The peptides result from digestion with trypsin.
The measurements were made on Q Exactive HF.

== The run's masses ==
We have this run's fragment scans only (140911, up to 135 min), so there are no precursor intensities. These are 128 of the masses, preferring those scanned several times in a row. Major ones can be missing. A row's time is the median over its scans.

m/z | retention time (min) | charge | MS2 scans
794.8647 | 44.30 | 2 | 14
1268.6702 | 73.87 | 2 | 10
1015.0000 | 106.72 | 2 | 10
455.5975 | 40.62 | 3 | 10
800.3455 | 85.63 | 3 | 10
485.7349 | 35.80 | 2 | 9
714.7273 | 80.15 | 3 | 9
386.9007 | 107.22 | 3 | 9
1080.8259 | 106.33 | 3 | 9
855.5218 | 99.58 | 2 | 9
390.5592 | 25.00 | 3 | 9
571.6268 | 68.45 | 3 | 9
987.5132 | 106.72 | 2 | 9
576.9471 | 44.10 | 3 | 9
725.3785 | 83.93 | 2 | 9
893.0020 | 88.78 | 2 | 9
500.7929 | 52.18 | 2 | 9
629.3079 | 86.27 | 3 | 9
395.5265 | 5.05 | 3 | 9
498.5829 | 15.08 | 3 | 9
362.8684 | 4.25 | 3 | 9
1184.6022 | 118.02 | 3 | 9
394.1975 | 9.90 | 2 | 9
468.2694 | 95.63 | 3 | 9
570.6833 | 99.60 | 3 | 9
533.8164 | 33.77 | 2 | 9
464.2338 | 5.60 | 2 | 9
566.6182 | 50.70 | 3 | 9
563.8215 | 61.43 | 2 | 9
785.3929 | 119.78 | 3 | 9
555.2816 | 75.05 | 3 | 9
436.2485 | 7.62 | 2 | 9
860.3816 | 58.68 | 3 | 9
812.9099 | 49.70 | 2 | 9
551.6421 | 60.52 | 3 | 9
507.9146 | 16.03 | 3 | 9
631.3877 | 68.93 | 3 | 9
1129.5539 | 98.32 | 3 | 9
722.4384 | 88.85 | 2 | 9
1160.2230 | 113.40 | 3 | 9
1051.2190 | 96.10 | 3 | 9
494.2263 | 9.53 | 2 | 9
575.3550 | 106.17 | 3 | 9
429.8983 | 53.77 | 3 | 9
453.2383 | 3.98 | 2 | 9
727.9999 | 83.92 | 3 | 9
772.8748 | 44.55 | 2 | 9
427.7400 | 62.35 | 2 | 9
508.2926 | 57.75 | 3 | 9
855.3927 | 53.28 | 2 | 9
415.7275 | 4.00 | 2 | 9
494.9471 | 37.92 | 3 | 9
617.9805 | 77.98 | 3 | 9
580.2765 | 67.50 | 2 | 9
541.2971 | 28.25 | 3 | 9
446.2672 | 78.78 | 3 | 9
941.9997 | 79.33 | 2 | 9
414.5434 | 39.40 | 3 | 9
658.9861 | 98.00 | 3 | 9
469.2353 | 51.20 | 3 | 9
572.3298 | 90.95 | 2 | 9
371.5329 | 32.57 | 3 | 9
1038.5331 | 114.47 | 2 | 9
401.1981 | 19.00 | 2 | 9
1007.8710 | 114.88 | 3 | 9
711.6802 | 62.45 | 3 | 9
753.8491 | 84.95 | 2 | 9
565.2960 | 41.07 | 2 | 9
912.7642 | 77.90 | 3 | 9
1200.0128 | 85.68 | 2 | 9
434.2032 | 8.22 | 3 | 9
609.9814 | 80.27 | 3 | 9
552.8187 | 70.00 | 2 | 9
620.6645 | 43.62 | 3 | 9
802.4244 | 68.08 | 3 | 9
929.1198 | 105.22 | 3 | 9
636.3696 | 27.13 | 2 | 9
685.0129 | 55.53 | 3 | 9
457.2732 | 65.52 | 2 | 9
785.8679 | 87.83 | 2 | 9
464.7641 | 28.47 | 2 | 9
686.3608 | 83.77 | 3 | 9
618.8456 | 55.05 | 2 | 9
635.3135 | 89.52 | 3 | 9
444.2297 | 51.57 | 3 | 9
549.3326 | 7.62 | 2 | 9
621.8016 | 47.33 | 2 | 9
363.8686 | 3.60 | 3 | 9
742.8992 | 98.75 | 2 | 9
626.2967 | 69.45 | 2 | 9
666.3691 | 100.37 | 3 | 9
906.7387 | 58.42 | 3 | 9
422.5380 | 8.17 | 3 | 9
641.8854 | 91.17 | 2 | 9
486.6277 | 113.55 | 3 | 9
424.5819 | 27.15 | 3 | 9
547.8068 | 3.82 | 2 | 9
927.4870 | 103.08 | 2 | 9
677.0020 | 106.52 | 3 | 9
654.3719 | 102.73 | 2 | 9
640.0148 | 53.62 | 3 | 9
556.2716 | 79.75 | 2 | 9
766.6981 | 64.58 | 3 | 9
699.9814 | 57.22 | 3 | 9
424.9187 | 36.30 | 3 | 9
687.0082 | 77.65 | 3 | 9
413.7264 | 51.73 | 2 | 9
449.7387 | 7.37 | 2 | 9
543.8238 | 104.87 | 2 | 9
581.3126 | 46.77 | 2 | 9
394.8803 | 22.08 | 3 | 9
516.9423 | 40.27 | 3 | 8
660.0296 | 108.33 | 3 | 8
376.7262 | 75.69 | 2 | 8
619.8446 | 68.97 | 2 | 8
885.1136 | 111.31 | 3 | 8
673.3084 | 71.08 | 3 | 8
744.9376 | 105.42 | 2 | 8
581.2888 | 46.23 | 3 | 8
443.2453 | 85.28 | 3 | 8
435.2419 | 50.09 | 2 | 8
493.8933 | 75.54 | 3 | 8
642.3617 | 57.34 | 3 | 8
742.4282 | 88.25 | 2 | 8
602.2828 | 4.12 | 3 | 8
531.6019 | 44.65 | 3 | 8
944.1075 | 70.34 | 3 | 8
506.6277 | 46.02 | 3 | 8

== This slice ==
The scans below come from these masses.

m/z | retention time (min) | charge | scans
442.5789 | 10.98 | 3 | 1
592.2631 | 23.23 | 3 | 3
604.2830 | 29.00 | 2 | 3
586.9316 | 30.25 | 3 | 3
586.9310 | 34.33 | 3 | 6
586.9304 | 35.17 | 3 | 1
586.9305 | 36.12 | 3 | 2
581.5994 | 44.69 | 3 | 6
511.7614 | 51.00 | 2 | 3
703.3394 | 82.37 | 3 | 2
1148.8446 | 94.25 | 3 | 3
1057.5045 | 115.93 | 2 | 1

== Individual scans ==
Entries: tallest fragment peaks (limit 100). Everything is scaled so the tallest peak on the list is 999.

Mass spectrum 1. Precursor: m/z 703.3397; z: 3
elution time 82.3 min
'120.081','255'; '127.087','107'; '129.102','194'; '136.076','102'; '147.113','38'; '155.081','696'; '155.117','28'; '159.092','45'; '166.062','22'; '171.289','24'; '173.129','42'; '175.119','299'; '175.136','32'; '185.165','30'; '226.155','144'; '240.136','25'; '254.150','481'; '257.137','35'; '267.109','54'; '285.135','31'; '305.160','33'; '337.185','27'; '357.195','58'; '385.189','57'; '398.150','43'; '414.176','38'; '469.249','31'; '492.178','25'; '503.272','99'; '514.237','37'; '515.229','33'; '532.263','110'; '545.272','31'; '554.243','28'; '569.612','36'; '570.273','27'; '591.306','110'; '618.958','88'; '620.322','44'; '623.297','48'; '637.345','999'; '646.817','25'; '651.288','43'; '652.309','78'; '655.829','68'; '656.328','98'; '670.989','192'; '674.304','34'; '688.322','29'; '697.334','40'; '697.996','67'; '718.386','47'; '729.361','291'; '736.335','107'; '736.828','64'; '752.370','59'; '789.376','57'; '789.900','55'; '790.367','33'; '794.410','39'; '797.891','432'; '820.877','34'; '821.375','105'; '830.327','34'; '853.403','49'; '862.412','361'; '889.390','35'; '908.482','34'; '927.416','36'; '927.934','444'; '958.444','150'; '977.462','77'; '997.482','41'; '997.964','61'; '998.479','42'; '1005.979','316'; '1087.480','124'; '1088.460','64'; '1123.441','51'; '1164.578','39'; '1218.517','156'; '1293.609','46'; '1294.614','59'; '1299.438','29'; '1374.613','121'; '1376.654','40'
Peaks accounted for: 175.119 [y1+]; 637.345 [y5+]; 752.370 [y6+]; 908.482 [y7+]; 591.306 [y10++]; 655.829 [y11++]; 729.361 [y12++]; 797.891 [y13++]; 862.412 [y14++]; 927.934 [y15++]; 618.958 [y15+++]; 977.462 [y16++]; 1005.979 [y17++]; 670.989 [y17+++]; 155.081 [b2+]; 254.150 [b3+]; 385.189 [b4+]; 514.237 [b5+]; 651.288 [b6+]; 736.335 [b13++]; 305.160 [y2-NH3+]; 620.322 [y5-NH3+]; 532.263 [y9-NH3++]; 1164.578 [y10-NH3+]; 1293.609 [y11-NH3+]; 646.817 [y11-H2O++]; 789.376 [y13-NH3++]; 853.403 [y14-H2O++]; 958.444 [b17-H2O++]; 127.087 [a2+]; 226.155 [a3+]; 357.195 [a4+]; 623.297 [a6+]; 697.334 [precursor-H2O+++]; 267.109 [int. EH]; 285.135 [int. HF]; 398.150 [int. MEH]; 414.176 [int. EHF]; 120.081 [imm. F]; 656.328 [y11++ isotope]; 1294.614 [y11-NH3+ isotope]
Interpretation: PGVMEHFETATRDPAFFR
Match confidence: 99%
Competing matches: -

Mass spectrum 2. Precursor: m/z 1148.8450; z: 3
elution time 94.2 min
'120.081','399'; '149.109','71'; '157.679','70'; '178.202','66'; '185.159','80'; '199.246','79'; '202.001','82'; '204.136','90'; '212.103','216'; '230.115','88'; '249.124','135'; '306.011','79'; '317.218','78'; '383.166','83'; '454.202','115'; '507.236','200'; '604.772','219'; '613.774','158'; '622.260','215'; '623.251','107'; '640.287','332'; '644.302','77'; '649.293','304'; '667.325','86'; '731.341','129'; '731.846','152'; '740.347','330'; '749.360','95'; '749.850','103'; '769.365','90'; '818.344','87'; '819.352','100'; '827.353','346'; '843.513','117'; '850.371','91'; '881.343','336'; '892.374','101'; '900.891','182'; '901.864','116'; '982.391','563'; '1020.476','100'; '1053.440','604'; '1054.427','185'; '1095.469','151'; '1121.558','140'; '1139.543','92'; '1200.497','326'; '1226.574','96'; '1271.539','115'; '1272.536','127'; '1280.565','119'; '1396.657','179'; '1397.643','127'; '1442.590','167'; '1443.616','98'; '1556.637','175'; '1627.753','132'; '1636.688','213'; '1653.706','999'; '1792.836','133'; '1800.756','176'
Peaks accounted for: 507.236 [y4+]; 622.260 [y5+]; 881.343 [y8+]; 982.391 [y9+]; 1053.440 [y10+]; 1200.497 [y11+]; 1271.539 [y12+]; 1442.590 [y14+]; 1556.637 [y15+]; 1653.706 [y16+]; 827.353 [y16++]; 1800.756 [y17+]; 900.891 [y17++]; 230.115 [b2+]; 613.774 [b11++]; 649.293 [b12++]; 1396.657 [b13+]; 749.360 [b14++]; 1636.688 [y16-NH3+]; 818.344 [y16-H2O++]; 892.374 [y17-NH3++]; 1272.536 [y24-NH3++]; 212.103 [b2-H2O+]; 1095.469 [b10-NH3+]; 604.772 [b11-H2O++]; 1280.565 [b12-NH3+]; 640.287 [b12-H2O++]; 740.347 [b14-H2O++]; 1627.753 [b15-NH3+]; 249.124 [int. TF]; 383.166 [int. PNGN]; 120.081 [imm. F]
Interpretation: QTFPGHESDINAVTFFPNGNAFATGSDDATC[+57.0215]R
Match confidence: 99%
Competing matches: -

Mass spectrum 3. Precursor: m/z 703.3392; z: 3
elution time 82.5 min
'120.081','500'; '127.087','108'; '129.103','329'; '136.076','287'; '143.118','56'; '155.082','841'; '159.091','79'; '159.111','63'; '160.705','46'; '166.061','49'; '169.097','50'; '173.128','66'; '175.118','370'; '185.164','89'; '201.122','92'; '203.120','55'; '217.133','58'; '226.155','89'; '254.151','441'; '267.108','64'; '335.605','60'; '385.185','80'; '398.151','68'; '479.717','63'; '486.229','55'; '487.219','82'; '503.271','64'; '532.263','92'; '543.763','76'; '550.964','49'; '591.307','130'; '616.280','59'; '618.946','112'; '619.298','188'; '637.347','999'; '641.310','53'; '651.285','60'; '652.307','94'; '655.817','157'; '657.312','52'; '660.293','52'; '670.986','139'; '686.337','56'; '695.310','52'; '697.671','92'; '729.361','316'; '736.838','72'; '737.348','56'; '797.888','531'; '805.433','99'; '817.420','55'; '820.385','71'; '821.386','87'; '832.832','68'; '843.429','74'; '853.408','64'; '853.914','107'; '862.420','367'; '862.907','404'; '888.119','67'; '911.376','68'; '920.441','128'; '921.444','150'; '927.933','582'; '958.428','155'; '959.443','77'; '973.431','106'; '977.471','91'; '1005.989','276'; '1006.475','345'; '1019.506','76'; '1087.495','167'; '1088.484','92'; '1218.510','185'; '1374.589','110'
Same precursor as scan 1 and at about the same time. Recurring here: scan 1's y11++, y12++, y13++, y14++, y15++, y16++, y17++ and y17+++.
Peaks accounted for: 175.118 [y1+]; 637.347 [y5+]; 591.307 [y10++]; 655.817 [y11++]; 729.361 [y12++]; 797.888 [y13++]; 862.420 [y14++]; 927.933 [y15++]; 977.471 [y16++]; 1005.989 [y17++]; 670.986 [y17+++]; 155.082 [b2+]; 254.151 [b3+]; 385.185 [b4+]; 651.285 [b6+]; 820.385 [b15++]; 532.263 [y9-NH3++]; 853.408 [y14-H2O++]; 853.914 [y14-NH3++]; 958.428 [b17-H2O++]; 127.087 [a2+]; 226.155 [a3+]; 697.671 [precursor-NH3+++]; 169.097 [int. PA]; 267.108 [int. EH]; 398.151 [int. MEH]; 120.081 [imm. F]
Interpretation: PGVMEHFETATRDPAFFR
Match confidence: 99%
Competing matches: -

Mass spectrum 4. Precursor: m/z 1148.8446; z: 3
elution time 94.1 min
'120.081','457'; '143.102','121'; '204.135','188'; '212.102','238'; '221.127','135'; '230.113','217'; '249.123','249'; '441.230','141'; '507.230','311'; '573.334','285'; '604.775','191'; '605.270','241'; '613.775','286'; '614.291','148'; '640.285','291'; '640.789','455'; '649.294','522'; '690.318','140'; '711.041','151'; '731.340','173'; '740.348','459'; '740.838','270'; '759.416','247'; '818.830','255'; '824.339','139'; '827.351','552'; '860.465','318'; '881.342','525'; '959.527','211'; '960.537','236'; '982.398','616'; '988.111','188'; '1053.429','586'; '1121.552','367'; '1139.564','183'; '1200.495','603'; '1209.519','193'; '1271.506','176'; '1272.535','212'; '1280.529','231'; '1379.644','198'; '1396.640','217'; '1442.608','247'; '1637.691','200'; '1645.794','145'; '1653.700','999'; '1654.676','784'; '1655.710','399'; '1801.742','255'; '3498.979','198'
The same precursor as scan 2 and at about the same time. Recurring here: that scan's y4+, y8+, y9+, y10+, y11+, y14+, y16+ and y16++.
Peaks accounted for: 507.230 [y4+]; 881.342 [y8+]; 982.398 [y9+]; 1053.429 [y10+]; 1200.495 [y11+]; 1442.608 [y14+]; 1653.700 [y16+]; 827.351 [y16++]; 230.113 [b2+]; 613.775 [b11++]; 649.294 [b12++]; 1396.640 [b13+]; 818.830 [y16-NH3++]; 212.102 [b2-H2O+]; 1209.519 [b11-NH3+]; 604.775 [b11-H2O++]; 605.270 [b11-NH3++]; 640.285 [b12-H2O++]; 640.789 [b12-NH3++]; 1379.644 [b13-NH3+]; 690.318 [b13-NH3++]; 740.348 [b14-H2O++]; 740.838 [b14-NH3++]; 221.127 [int. TF-CO]; 249.123 [int. TF]; 120.081 [imm. F]
Interpretation: QTFPGHESDINAVTFFPNGNAFATGSDDATC[+57.0215]R
Match confidence: 90%
Competing matches: -

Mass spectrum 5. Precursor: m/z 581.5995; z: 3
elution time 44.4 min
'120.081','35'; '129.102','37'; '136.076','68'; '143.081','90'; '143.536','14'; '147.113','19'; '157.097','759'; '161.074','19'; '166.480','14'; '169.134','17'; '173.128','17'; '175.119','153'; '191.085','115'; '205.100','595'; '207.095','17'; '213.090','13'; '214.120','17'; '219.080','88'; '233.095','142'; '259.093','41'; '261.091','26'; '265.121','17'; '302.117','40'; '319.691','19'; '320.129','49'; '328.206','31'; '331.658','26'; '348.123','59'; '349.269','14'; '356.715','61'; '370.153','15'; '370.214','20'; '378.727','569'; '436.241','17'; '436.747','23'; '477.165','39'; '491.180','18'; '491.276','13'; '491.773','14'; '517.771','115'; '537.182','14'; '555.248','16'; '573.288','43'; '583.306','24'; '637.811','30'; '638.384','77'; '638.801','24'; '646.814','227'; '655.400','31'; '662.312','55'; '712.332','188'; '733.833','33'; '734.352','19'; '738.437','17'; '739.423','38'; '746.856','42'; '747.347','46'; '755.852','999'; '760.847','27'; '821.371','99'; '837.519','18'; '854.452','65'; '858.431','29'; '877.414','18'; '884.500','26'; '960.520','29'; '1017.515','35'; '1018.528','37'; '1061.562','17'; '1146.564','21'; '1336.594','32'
Peaks accounted for: 175.119 [y1+]; 655.400 [y5+]; 328.206 [y5++]; 378.727 [y6++]; 436.241 [y7++]; 517.771 [y8++]; 646.814 [y10++]; 712.332 [y11++]; 755.852 [y12++]; 821.371 [y13++]; 233.095 [b2+]; 320.129 [b3+]; 319.691 [y5-NH3++]; 738.437 [y6-H2O+]; 739.423 [y6-NH3+]; 370.214 [y6-NH3++]; 854.452 [y7-NH3+]; 1017.515 [y8-NH3+]; 1146.564 [y9-NH3+]; 573.288 [y9-H2O++]; 637.811 [y10-H2O++]; 302.117 [b3-H2O+]; 205.100 [a2+]; 191.085 [int. MS-CO]; 219.080 [int. MS]; 259.093 [int. EE]; 261.091 [int. ME]; 348.123 [int. SME]; 477.165 [int. SMEE]; 537.182 [int. EEYD]; 136.076 [imm. Y]
Interpretation: TMSMEEYDTPNLRR
Match confidence: 99%
Competing matches: -

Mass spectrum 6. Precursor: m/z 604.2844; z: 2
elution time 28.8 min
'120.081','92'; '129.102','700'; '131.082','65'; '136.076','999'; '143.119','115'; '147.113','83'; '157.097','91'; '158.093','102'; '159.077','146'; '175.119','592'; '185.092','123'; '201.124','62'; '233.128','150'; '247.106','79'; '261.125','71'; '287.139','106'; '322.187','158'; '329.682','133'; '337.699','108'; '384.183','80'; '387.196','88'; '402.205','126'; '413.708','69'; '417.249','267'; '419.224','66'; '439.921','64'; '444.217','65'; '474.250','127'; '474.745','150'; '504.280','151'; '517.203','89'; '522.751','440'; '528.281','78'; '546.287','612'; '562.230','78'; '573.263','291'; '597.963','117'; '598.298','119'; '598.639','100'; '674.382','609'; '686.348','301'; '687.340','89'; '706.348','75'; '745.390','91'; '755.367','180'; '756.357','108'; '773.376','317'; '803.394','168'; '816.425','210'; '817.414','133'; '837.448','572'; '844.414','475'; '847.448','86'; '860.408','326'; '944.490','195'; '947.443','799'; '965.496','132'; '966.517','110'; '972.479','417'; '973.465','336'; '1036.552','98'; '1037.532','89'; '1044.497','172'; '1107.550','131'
Peaks accounted for: 175.119 [y1+]; 417.249 [y3+]; 504.280 [y4+]; 706.348 [y6+]; 803.394 [y7+]; 402.205 [y7++]; 860.408 [y8+]; 947.443 [y9+]; 1044.497 [y10+]; 522.751 [y10++]; 261.125 [b2+]; 158.093 [y1-NH3+]; 287.139 [y2-NH3+]; 233.128 [a2+]; 136.076 [imm. Y]
Interpretation: YPSGPSDSLER
Match confidence: 99%
Competing matches: -
Probable second peptide in the scan: ASREELSAQYKELER, 3+, precursor 603.64. Ions: 159.077 [b2+]; 546.287 [y4+]; 573.263 [b5+]; 674.382 [y5+]; 686.348 [b6+]; 837.448 [y6+]; 844.414 [b8+]; 972.479 [b9+]; 1036.552 [y8+]

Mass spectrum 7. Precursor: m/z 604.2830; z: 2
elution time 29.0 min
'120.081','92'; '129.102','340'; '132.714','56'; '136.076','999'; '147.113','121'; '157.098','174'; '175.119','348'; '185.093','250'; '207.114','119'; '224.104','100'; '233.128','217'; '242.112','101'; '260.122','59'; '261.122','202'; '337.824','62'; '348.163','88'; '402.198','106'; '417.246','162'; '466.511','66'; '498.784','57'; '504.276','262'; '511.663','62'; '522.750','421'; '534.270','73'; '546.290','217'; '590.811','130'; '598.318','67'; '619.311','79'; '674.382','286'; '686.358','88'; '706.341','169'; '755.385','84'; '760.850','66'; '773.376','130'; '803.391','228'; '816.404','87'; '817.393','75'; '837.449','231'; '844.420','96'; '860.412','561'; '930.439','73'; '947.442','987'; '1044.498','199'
Same precursor as scan 6 and at about the same time. The peaks in common include that scan's y4+, y6+, y7+, y7++, y8+, y9+, y10+ and y10++.
Peaks accounted for: 175.119 [y1+]; 417.246 [y3+]; 504.276 [y4+]; 619.311 [y5+]; 706.341 [y6+]; 803.391 [y7+]; 402.198 [y7++]; 860.412 [y8+]; 947.442 [y9+]; 1044.498 [y10+]; 522.750 [y10++]; 261.122 [b2+]; 233.128 [a2+]; 157.098 [int. PS-CO]; 185.093 [int. PS]; 224.104 [int. PSG-H2O]; 242.112 [int. PSG]; 136.076 [imm. Y]
Interpretation: YPSGPSDSLER
Match confidence: 99%
Competing matches: -
Probable second peptide in the scan: ASREELSAQYKELER, 3+, precursor 603.64. Ions: 546.290 [y4+]; 674.382 [y5+]; 773.376 [b7+]; 837.449 [y6+]; 844.420 [b8+]

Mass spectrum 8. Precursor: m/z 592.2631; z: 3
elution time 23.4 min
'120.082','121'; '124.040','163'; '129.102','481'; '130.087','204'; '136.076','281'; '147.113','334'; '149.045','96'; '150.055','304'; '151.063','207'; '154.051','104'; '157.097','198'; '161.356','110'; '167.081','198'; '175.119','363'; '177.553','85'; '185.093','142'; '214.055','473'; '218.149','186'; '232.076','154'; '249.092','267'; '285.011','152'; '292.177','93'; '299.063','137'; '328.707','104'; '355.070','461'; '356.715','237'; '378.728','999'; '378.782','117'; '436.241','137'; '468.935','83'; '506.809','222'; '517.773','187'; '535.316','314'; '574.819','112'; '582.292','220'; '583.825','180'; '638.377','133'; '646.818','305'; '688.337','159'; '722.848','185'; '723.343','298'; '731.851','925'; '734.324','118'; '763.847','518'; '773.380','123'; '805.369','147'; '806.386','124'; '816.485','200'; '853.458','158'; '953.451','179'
Against scan 5, this peptide measures about 31.99 Da heavier. Shared peaks include that scan's y1+, y6++, y7++, y8++ and y10++.
Peaks accounted for: 175.119 [y1+]; 378.728 [y6++]; 436.241 [y7++]; 517.773 [y8++]; 582.292 [y9++]; 646.818 [y10++]; 763.847 [y12++]; 249.092 [b2+]; 638.377 [y5-NH3+]; 853.458 [y7-H2O+]; 731.851 [y12-CH4SO++]; 185.093 [b2-CH4SO+]; 136.076 [imm. Y]
Interpretation: TM[+15.9949]SM[+15.9949]EEYDTPNLRR
Match confidence: 99%
Competing matches: -

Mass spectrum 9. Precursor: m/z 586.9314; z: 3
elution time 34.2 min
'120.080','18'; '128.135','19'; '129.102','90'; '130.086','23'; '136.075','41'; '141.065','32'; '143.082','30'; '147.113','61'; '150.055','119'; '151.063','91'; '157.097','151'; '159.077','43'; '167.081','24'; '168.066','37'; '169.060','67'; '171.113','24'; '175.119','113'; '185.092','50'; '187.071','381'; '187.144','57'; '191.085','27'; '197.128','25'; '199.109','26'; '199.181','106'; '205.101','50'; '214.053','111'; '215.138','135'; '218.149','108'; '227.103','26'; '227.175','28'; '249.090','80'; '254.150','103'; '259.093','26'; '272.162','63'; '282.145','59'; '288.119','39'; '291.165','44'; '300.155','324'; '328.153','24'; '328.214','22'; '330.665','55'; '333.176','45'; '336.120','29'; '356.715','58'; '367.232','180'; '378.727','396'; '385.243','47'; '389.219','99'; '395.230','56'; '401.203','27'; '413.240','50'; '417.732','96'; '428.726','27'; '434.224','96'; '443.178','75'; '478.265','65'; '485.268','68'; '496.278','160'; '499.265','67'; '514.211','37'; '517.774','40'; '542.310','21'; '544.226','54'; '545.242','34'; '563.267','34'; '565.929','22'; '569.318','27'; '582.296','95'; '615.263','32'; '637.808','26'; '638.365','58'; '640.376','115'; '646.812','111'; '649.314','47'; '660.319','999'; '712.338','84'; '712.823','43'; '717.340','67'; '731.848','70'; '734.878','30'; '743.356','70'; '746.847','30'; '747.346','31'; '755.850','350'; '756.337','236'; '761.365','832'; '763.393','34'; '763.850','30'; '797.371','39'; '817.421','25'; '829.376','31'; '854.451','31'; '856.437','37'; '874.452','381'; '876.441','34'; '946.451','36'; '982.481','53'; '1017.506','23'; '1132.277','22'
Compared with scan 8, the neutral mass is about 16.00 Da lighter. Shared peaks include scan 8's b2+, y1+, y6++, y8++, y9++ and y10++. Shifted by that mass, divided by the ion's charge: scan 8's y12++ to 755.850.
Peaks accounted for: 175.119 [y1+]; 378.727 [y6++]; 517.774 [y8++]; 582.296 [y9++]; 646.812 [y10++]; 712.338 [y11++]; 755.850 [y12++]; 829.376 [y13++]; 249.090 [b2+]; 336.120 [b3+]; 638.365 [y5-NH3+]; 854.451 [y7-NH3+]; 1017.506 [y8-NH3+]; 637.808 [y10-H2O++]; 746.847 [y12-H2O++]; 747.346 [y12-NH3++]; 797.371 [y13-CH4SO++]; 185.092 [b2-CH4SO+]; 136.075 [imm. Y]
Interpretation: TM[+15.9949]SMEEYDTPNLRR
Match confidence: 99%
Competing matches: -
Probable second peptide in the scan: EGLITPETDAK, 2+, precursor 587.30. Ions: 147.113 [y1+]; 187.071 [b2+]; 218.149 [y2+]; 300.155 [b3+]; 333.176 [y3+]; 413.240 [b4+]; 434.224 [y4+]; 563.267 [y5+]; 660.319 [y6+]; 761.365 [y7+]; 874.452 [y8+]

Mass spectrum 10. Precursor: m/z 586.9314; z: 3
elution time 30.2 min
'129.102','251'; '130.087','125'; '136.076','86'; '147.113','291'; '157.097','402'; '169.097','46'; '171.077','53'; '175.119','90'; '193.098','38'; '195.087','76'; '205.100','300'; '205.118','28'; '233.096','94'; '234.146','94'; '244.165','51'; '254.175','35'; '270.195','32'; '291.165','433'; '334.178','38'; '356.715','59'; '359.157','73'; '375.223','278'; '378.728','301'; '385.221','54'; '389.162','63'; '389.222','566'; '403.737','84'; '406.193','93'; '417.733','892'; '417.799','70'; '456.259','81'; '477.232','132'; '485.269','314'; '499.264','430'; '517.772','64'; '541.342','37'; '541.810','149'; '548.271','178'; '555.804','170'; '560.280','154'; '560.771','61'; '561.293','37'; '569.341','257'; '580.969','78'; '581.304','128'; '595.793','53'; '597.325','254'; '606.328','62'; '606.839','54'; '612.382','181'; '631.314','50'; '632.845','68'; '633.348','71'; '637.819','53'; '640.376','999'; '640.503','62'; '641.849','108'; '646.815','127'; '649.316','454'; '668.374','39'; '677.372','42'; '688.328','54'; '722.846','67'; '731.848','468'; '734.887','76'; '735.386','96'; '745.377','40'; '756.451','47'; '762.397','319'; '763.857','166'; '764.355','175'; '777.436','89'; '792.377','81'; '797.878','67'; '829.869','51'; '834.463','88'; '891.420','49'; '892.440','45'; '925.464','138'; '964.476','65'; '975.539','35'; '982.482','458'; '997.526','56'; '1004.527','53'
Same precursor as scan 9, but 4 min earlier. A modification may sit on another residue here, which would move the fragments between the two sites. Shared peaks include scan 9's y1+, y6++, y8++ and y10++.
Peaks accounted for: 175.119 [y1+]; 756.451 [y6+]; 378.728 [y6++]; 517.772 [y8++]; 646.815 [y10++]; 763.857 [y12++]; 233.096 [b2+]; 637.819 [y10-H2O++]; 731.848 [y12-CH4SO++]; 205.100 [a2+]; 136.076 [imm. Y]; 764.355 [y12++ isotope]
Interpretation: TMSM[+15.9949]EEYDTPNLRR
Match confidence: 90%
Competing matches: -

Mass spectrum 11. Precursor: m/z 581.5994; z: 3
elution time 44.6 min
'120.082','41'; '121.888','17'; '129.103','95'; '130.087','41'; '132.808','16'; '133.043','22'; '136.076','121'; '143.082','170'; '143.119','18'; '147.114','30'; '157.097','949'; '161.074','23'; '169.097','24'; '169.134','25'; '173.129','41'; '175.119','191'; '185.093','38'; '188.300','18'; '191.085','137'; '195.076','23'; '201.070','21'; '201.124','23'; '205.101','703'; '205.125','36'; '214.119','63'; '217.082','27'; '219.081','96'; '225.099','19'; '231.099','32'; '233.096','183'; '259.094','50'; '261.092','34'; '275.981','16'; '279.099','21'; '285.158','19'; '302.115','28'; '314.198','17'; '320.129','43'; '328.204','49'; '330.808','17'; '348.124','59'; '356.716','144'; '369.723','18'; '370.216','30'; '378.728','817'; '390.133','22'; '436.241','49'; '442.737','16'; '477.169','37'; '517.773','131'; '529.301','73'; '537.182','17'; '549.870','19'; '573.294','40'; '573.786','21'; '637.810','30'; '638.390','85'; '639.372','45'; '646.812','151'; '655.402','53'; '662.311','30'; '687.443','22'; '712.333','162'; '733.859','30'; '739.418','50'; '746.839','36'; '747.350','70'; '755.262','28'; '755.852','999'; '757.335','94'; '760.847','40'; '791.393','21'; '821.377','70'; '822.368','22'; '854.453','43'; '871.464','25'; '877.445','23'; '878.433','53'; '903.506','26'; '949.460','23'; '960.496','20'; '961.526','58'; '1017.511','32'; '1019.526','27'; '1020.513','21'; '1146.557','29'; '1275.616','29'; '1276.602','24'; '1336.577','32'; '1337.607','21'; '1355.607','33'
The same precursor as scan 5 and at about the same time. The peaks in common include that scan's y5++, y6++, y7++, y8++, y10++, y11++, y12++ and y13++.
Peaks accounted for: 175.119 [y1+]; 655.402 [y5+]; 328.204 [y5++]; 378.728 [y6++]; 436.241 [y7++]; 517.773 [y8++]; 646.812 [y10++]; 712.333 [y11++]; 755.852 [y12++]; 821.377 [y13++]; 233.096 [b2+]; 320.129 [b3+]; 314.198 [y2-NH3+]; 739.418 [y6-NH3+]; 369.723 [y6-H2O++]; 370.216 [y6-NH3++]; 854.453 [y7-NH3+]; 1017.511 [y8-NH3+]; 1146.557 [y9-NH3+]; 573.294 [y9-H2O++]; 573.786 [y9-NH3++]; 637.810 [y10-H2O++]; 746.839 [y12-H2O++]; 302.115 [b3-H2O+]; 205.101 [a2+]; 191.085 [int. MS-CO]; 201.070 [int. MS-H2O]; 217.082 [int. DT]; 219.081 [int. MS]; 231.099 [int. EE-CO]; 259.094 [int. EE]; 261.092 [int. ME]; 279.099 [int. YD]; 348.124 [int. SME]; 390.133 [int. MEE]; 477.169 [int. SMEE]; 537.182 [int. EEYD]; 136.076 [imm. Y]
Interpretation: TMSMEEYDTPNLRR
Match confidence: 99%
Competing matches: -

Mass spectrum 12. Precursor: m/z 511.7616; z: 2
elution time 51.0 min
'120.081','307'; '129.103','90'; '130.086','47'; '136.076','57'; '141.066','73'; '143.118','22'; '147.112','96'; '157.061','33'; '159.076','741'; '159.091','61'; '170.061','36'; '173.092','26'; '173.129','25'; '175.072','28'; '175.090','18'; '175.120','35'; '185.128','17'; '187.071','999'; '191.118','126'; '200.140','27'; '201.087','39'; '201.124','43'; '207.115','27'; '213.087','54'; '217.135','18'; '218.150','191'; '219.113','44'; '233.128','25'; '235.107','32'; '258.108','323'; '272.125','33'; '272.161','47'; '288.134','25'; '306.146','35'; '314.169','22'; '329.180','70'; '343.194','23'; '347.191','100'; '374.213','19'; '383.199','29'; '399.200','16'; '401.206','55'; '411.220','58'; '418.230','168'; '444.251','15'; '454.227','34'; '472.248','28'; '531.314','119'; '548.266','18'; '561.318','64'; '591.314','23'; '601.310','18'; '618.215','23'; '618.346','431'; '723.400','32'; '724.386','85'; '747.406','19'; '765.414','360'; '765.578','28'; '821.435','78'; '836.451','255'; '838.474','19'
Peaks accounted for: 147.112 [y1+]; 218.150 [y2+]; 347.191 [y3+]; 418.230 [y4+]; 531.314 [y5+]; 618.346 [y6+]; 765.414 [y7+]; 836.451 [y8+]; 187.071 [b2+]; 258.108 [b3+]; 129.103 [y1-H2O+]; 130.086 [y1-NH3+]; 200.140 [y2-H2O+]; 201.124 [y2-NH3+]; 329.180 [y3-H2O+]; 401.206 [y4-NH3+]; 747.406 [y7-H2O+]; 159.076 [a2+]; 173.092 [int. AE-CO]; 185.128 [int. LA]; 191.118 [int. AF-CO]; 201.087 [int. AE]; 207.115 [int. FS-CO]; 219.113 [int. AF]; 235.107 [int. FS]; 272.125 [int. AEA]; 272.161 [int. SLA]; 288.134 [int. AFS-H2O]; 306.146 [int. AFS]; 314.169 [int. LAE]; 120.081 [imm. F]
Interpretation: DAAFSLAEAK
Match confidence: 99%
Competing matches: -

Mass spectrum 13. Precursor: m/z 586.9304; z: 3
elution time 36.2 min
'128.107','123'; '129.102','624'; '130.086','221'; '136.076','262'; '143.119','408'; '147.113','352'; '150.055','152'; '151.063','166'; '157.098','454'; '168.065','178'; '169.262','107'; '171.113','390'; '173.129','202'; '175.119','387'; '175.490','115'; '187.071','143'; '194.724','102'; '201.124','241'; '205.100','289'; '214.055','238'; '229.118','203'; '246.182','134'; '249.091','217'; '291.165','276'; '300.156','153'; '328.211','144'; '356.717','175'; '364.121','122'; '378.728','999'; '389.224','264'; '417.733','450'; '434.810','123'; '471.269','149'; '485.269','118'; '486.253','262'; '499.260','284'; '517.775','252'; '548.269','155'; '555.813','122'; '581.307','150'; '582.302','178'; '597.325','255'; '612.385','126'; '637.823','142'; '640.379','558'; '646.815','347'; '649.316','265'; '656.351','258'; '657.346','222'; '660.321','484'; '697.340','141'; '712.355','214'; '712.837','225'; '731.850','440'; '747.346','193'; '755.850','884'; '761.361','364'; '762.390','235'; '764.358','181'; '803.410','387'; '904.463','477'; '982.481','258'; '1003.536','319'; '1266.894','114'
The same precursor as scan 9, but 2 min later. Recurring here: scan 9's b2+, y1+, y6++, y8++, y9++, y10++ and y12++.
Peaks accounted for: 175.119 [y1+]; 378.728 [y6++]; 517.775 [y8++]; 582.302 [y9++]; 646.815 [y10++]; 755.850 [y12++]; 249.091 [b2+]; 747.346 [y12-NH3++]; 136.076 [imm. Y]
Interpretation: TM[+15.9949]SMEEYDTPNLRR
Match confidence: 90%
Competing matches: -

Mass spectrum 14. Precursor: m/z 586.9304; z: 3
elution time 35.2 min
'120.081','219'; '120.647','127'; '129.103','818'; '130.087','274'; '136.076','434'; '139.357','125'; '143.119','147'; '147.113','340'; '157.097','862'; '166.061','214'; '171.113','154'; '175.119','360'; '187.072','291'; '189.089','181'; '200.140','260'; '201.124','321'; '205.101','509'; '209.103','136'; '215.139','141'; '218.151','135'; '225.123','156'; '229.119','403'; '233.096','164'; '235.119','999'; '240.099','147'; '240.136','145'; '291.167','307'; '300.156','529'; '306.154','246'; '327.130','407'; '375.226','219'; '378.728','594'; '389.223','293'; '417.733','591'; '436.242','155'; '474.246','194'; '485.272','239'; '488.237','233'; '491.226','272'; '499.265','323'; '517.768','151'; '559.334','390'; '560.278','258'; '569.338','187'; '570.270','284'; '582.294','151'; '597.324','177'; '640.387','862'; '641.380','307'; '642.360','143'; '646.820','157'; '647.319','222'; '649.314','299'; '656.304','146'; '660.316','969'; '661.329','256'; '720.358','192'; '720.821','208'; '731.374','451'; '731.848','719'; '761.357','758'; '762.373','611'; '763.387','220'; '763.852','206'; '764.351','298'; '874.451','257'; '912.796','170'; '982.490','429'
Same precursor as scan 13. A modification may sit on another residue here, which would move the fragments between the two sites. The peaks in common include that scan's y1+, y6++, y8++, y9++ and y10++.
Peaks accounted for: 175.119 [y1+]; 378.728 [y6++]; 436.242 [y7++]; 517.768 [y8++]; 582.294 [y9++]; 646.820 [y10++]; 763.852 [y12++]; 233.096 [b2+]; 731.848 [y12-CH4SO++]; 205.101 [a2+]; 136.076 [imm. Y]; 647.319 [y10++ isotope]; 764.351 [y12++ isotope]
Interpretation: TMSM[+15.9949]EEYDTPNLRR
Match confidence: 90%
Competing matches: -

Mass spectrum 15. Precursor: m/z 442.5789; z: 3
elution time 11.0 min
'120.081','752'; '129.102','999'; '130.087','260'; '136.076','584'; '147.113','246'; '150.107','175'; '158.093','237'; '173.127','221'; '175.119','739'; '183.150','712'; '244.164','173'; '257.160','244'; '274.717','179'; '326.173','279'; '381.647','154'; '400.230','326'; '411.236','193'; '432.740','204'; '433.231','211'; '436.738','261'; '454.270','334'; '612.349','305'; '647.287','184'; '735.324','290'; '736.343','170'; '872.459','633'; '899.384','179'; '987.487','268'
Peaks accounted for: 147.113 [y1+]; 244.164 [y2+]; 612.349 [y5+]; 872.459 [y7+]; 436.738 [y7++]; 987.487 [y8+]; 454.270 [b4+]; 129.102 [y1-H2O+]; 130.087 [y1-NH3+]; 326.173 [int. PID]; 136.076 [imm. Y]
Interpretation: KPIDPYDRPPK
Match confidence: 95%
Competing matches: -

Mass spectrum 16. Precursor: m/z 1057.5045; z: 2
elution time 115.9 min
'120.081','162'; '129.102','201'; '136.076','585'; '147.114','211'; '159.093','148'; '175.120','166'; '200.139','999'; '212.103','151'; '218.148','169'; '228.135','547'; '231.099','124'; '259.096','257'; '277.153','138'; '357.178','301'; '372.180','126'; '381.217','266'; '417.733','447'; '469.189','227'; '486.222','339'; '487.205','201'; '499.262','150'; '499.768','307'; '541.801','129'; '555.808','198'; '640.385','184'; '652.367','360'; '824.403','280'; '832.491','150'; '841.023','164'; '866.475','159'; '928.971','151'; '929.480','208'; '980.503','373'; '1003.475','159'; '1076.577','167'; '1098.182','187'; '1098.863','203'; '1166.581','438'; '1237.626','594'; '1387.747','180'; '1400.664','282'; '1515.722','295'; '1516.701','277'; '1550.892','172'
Peaks accounted for: 147.114 [y1+]; 218.148 [y2+]; 381.217 [y3+]; 652.367 [y6+]; 980.503 [y9+]; 1166.581 [y10+]; 1237.626 [y11+]; 1400.664 [y12+]; 1515.722 [y13+]; 228.135 [b2+]; 357.178 [b3+]; 486.222 [b4+]; 129.102 [y1-H2O+]; 469.189 [b4-NH3+]; 200.139 [a2+]; 231.099 [int. EE-CO]; 259.096 [int. EE]; 372.180 [int. IEE]; 487.205 [int. EELD]; 136.076 [imm. Y]; 159.093 [imm. W]
Interpretation: NIEELDYAWDNVTGLYAK
Match confidence: 99%
Competing matches: -

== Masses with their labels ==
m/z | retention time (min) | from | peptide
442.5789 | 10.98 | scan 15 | KPIDPYDRPPK
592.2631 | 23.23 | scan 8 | TM[+15.9949]SM[+15.9949]EEYDTPNLRR
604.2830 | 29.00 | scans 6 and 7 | YPSGPSDSLER
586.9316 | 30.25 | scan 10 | TMSM[+15.9949]EEYDTPNLRR
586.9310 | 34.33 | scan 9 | TM[+15.9949]SMEEYDTPNLRR
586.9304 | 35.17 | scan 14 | TMSM[+15.9949]EEYDTPNLRR
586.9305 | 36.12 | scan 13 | TM[+15.9949]SMEEYDTPNLRR
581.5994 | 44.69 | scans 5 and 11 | TMSMEEYDTPNLRR
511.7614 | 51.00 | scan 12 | DAAFSLAEAK
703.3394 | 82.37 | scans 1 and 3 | PGVMEHFETATRDPAFFR
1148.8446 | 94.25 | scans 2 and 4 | QTFPGHESDINAVTFFPNGNAFATGSDDATC[+57.0215]R
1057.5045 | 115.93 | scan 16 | NIEELDYAWDNVTGLYAK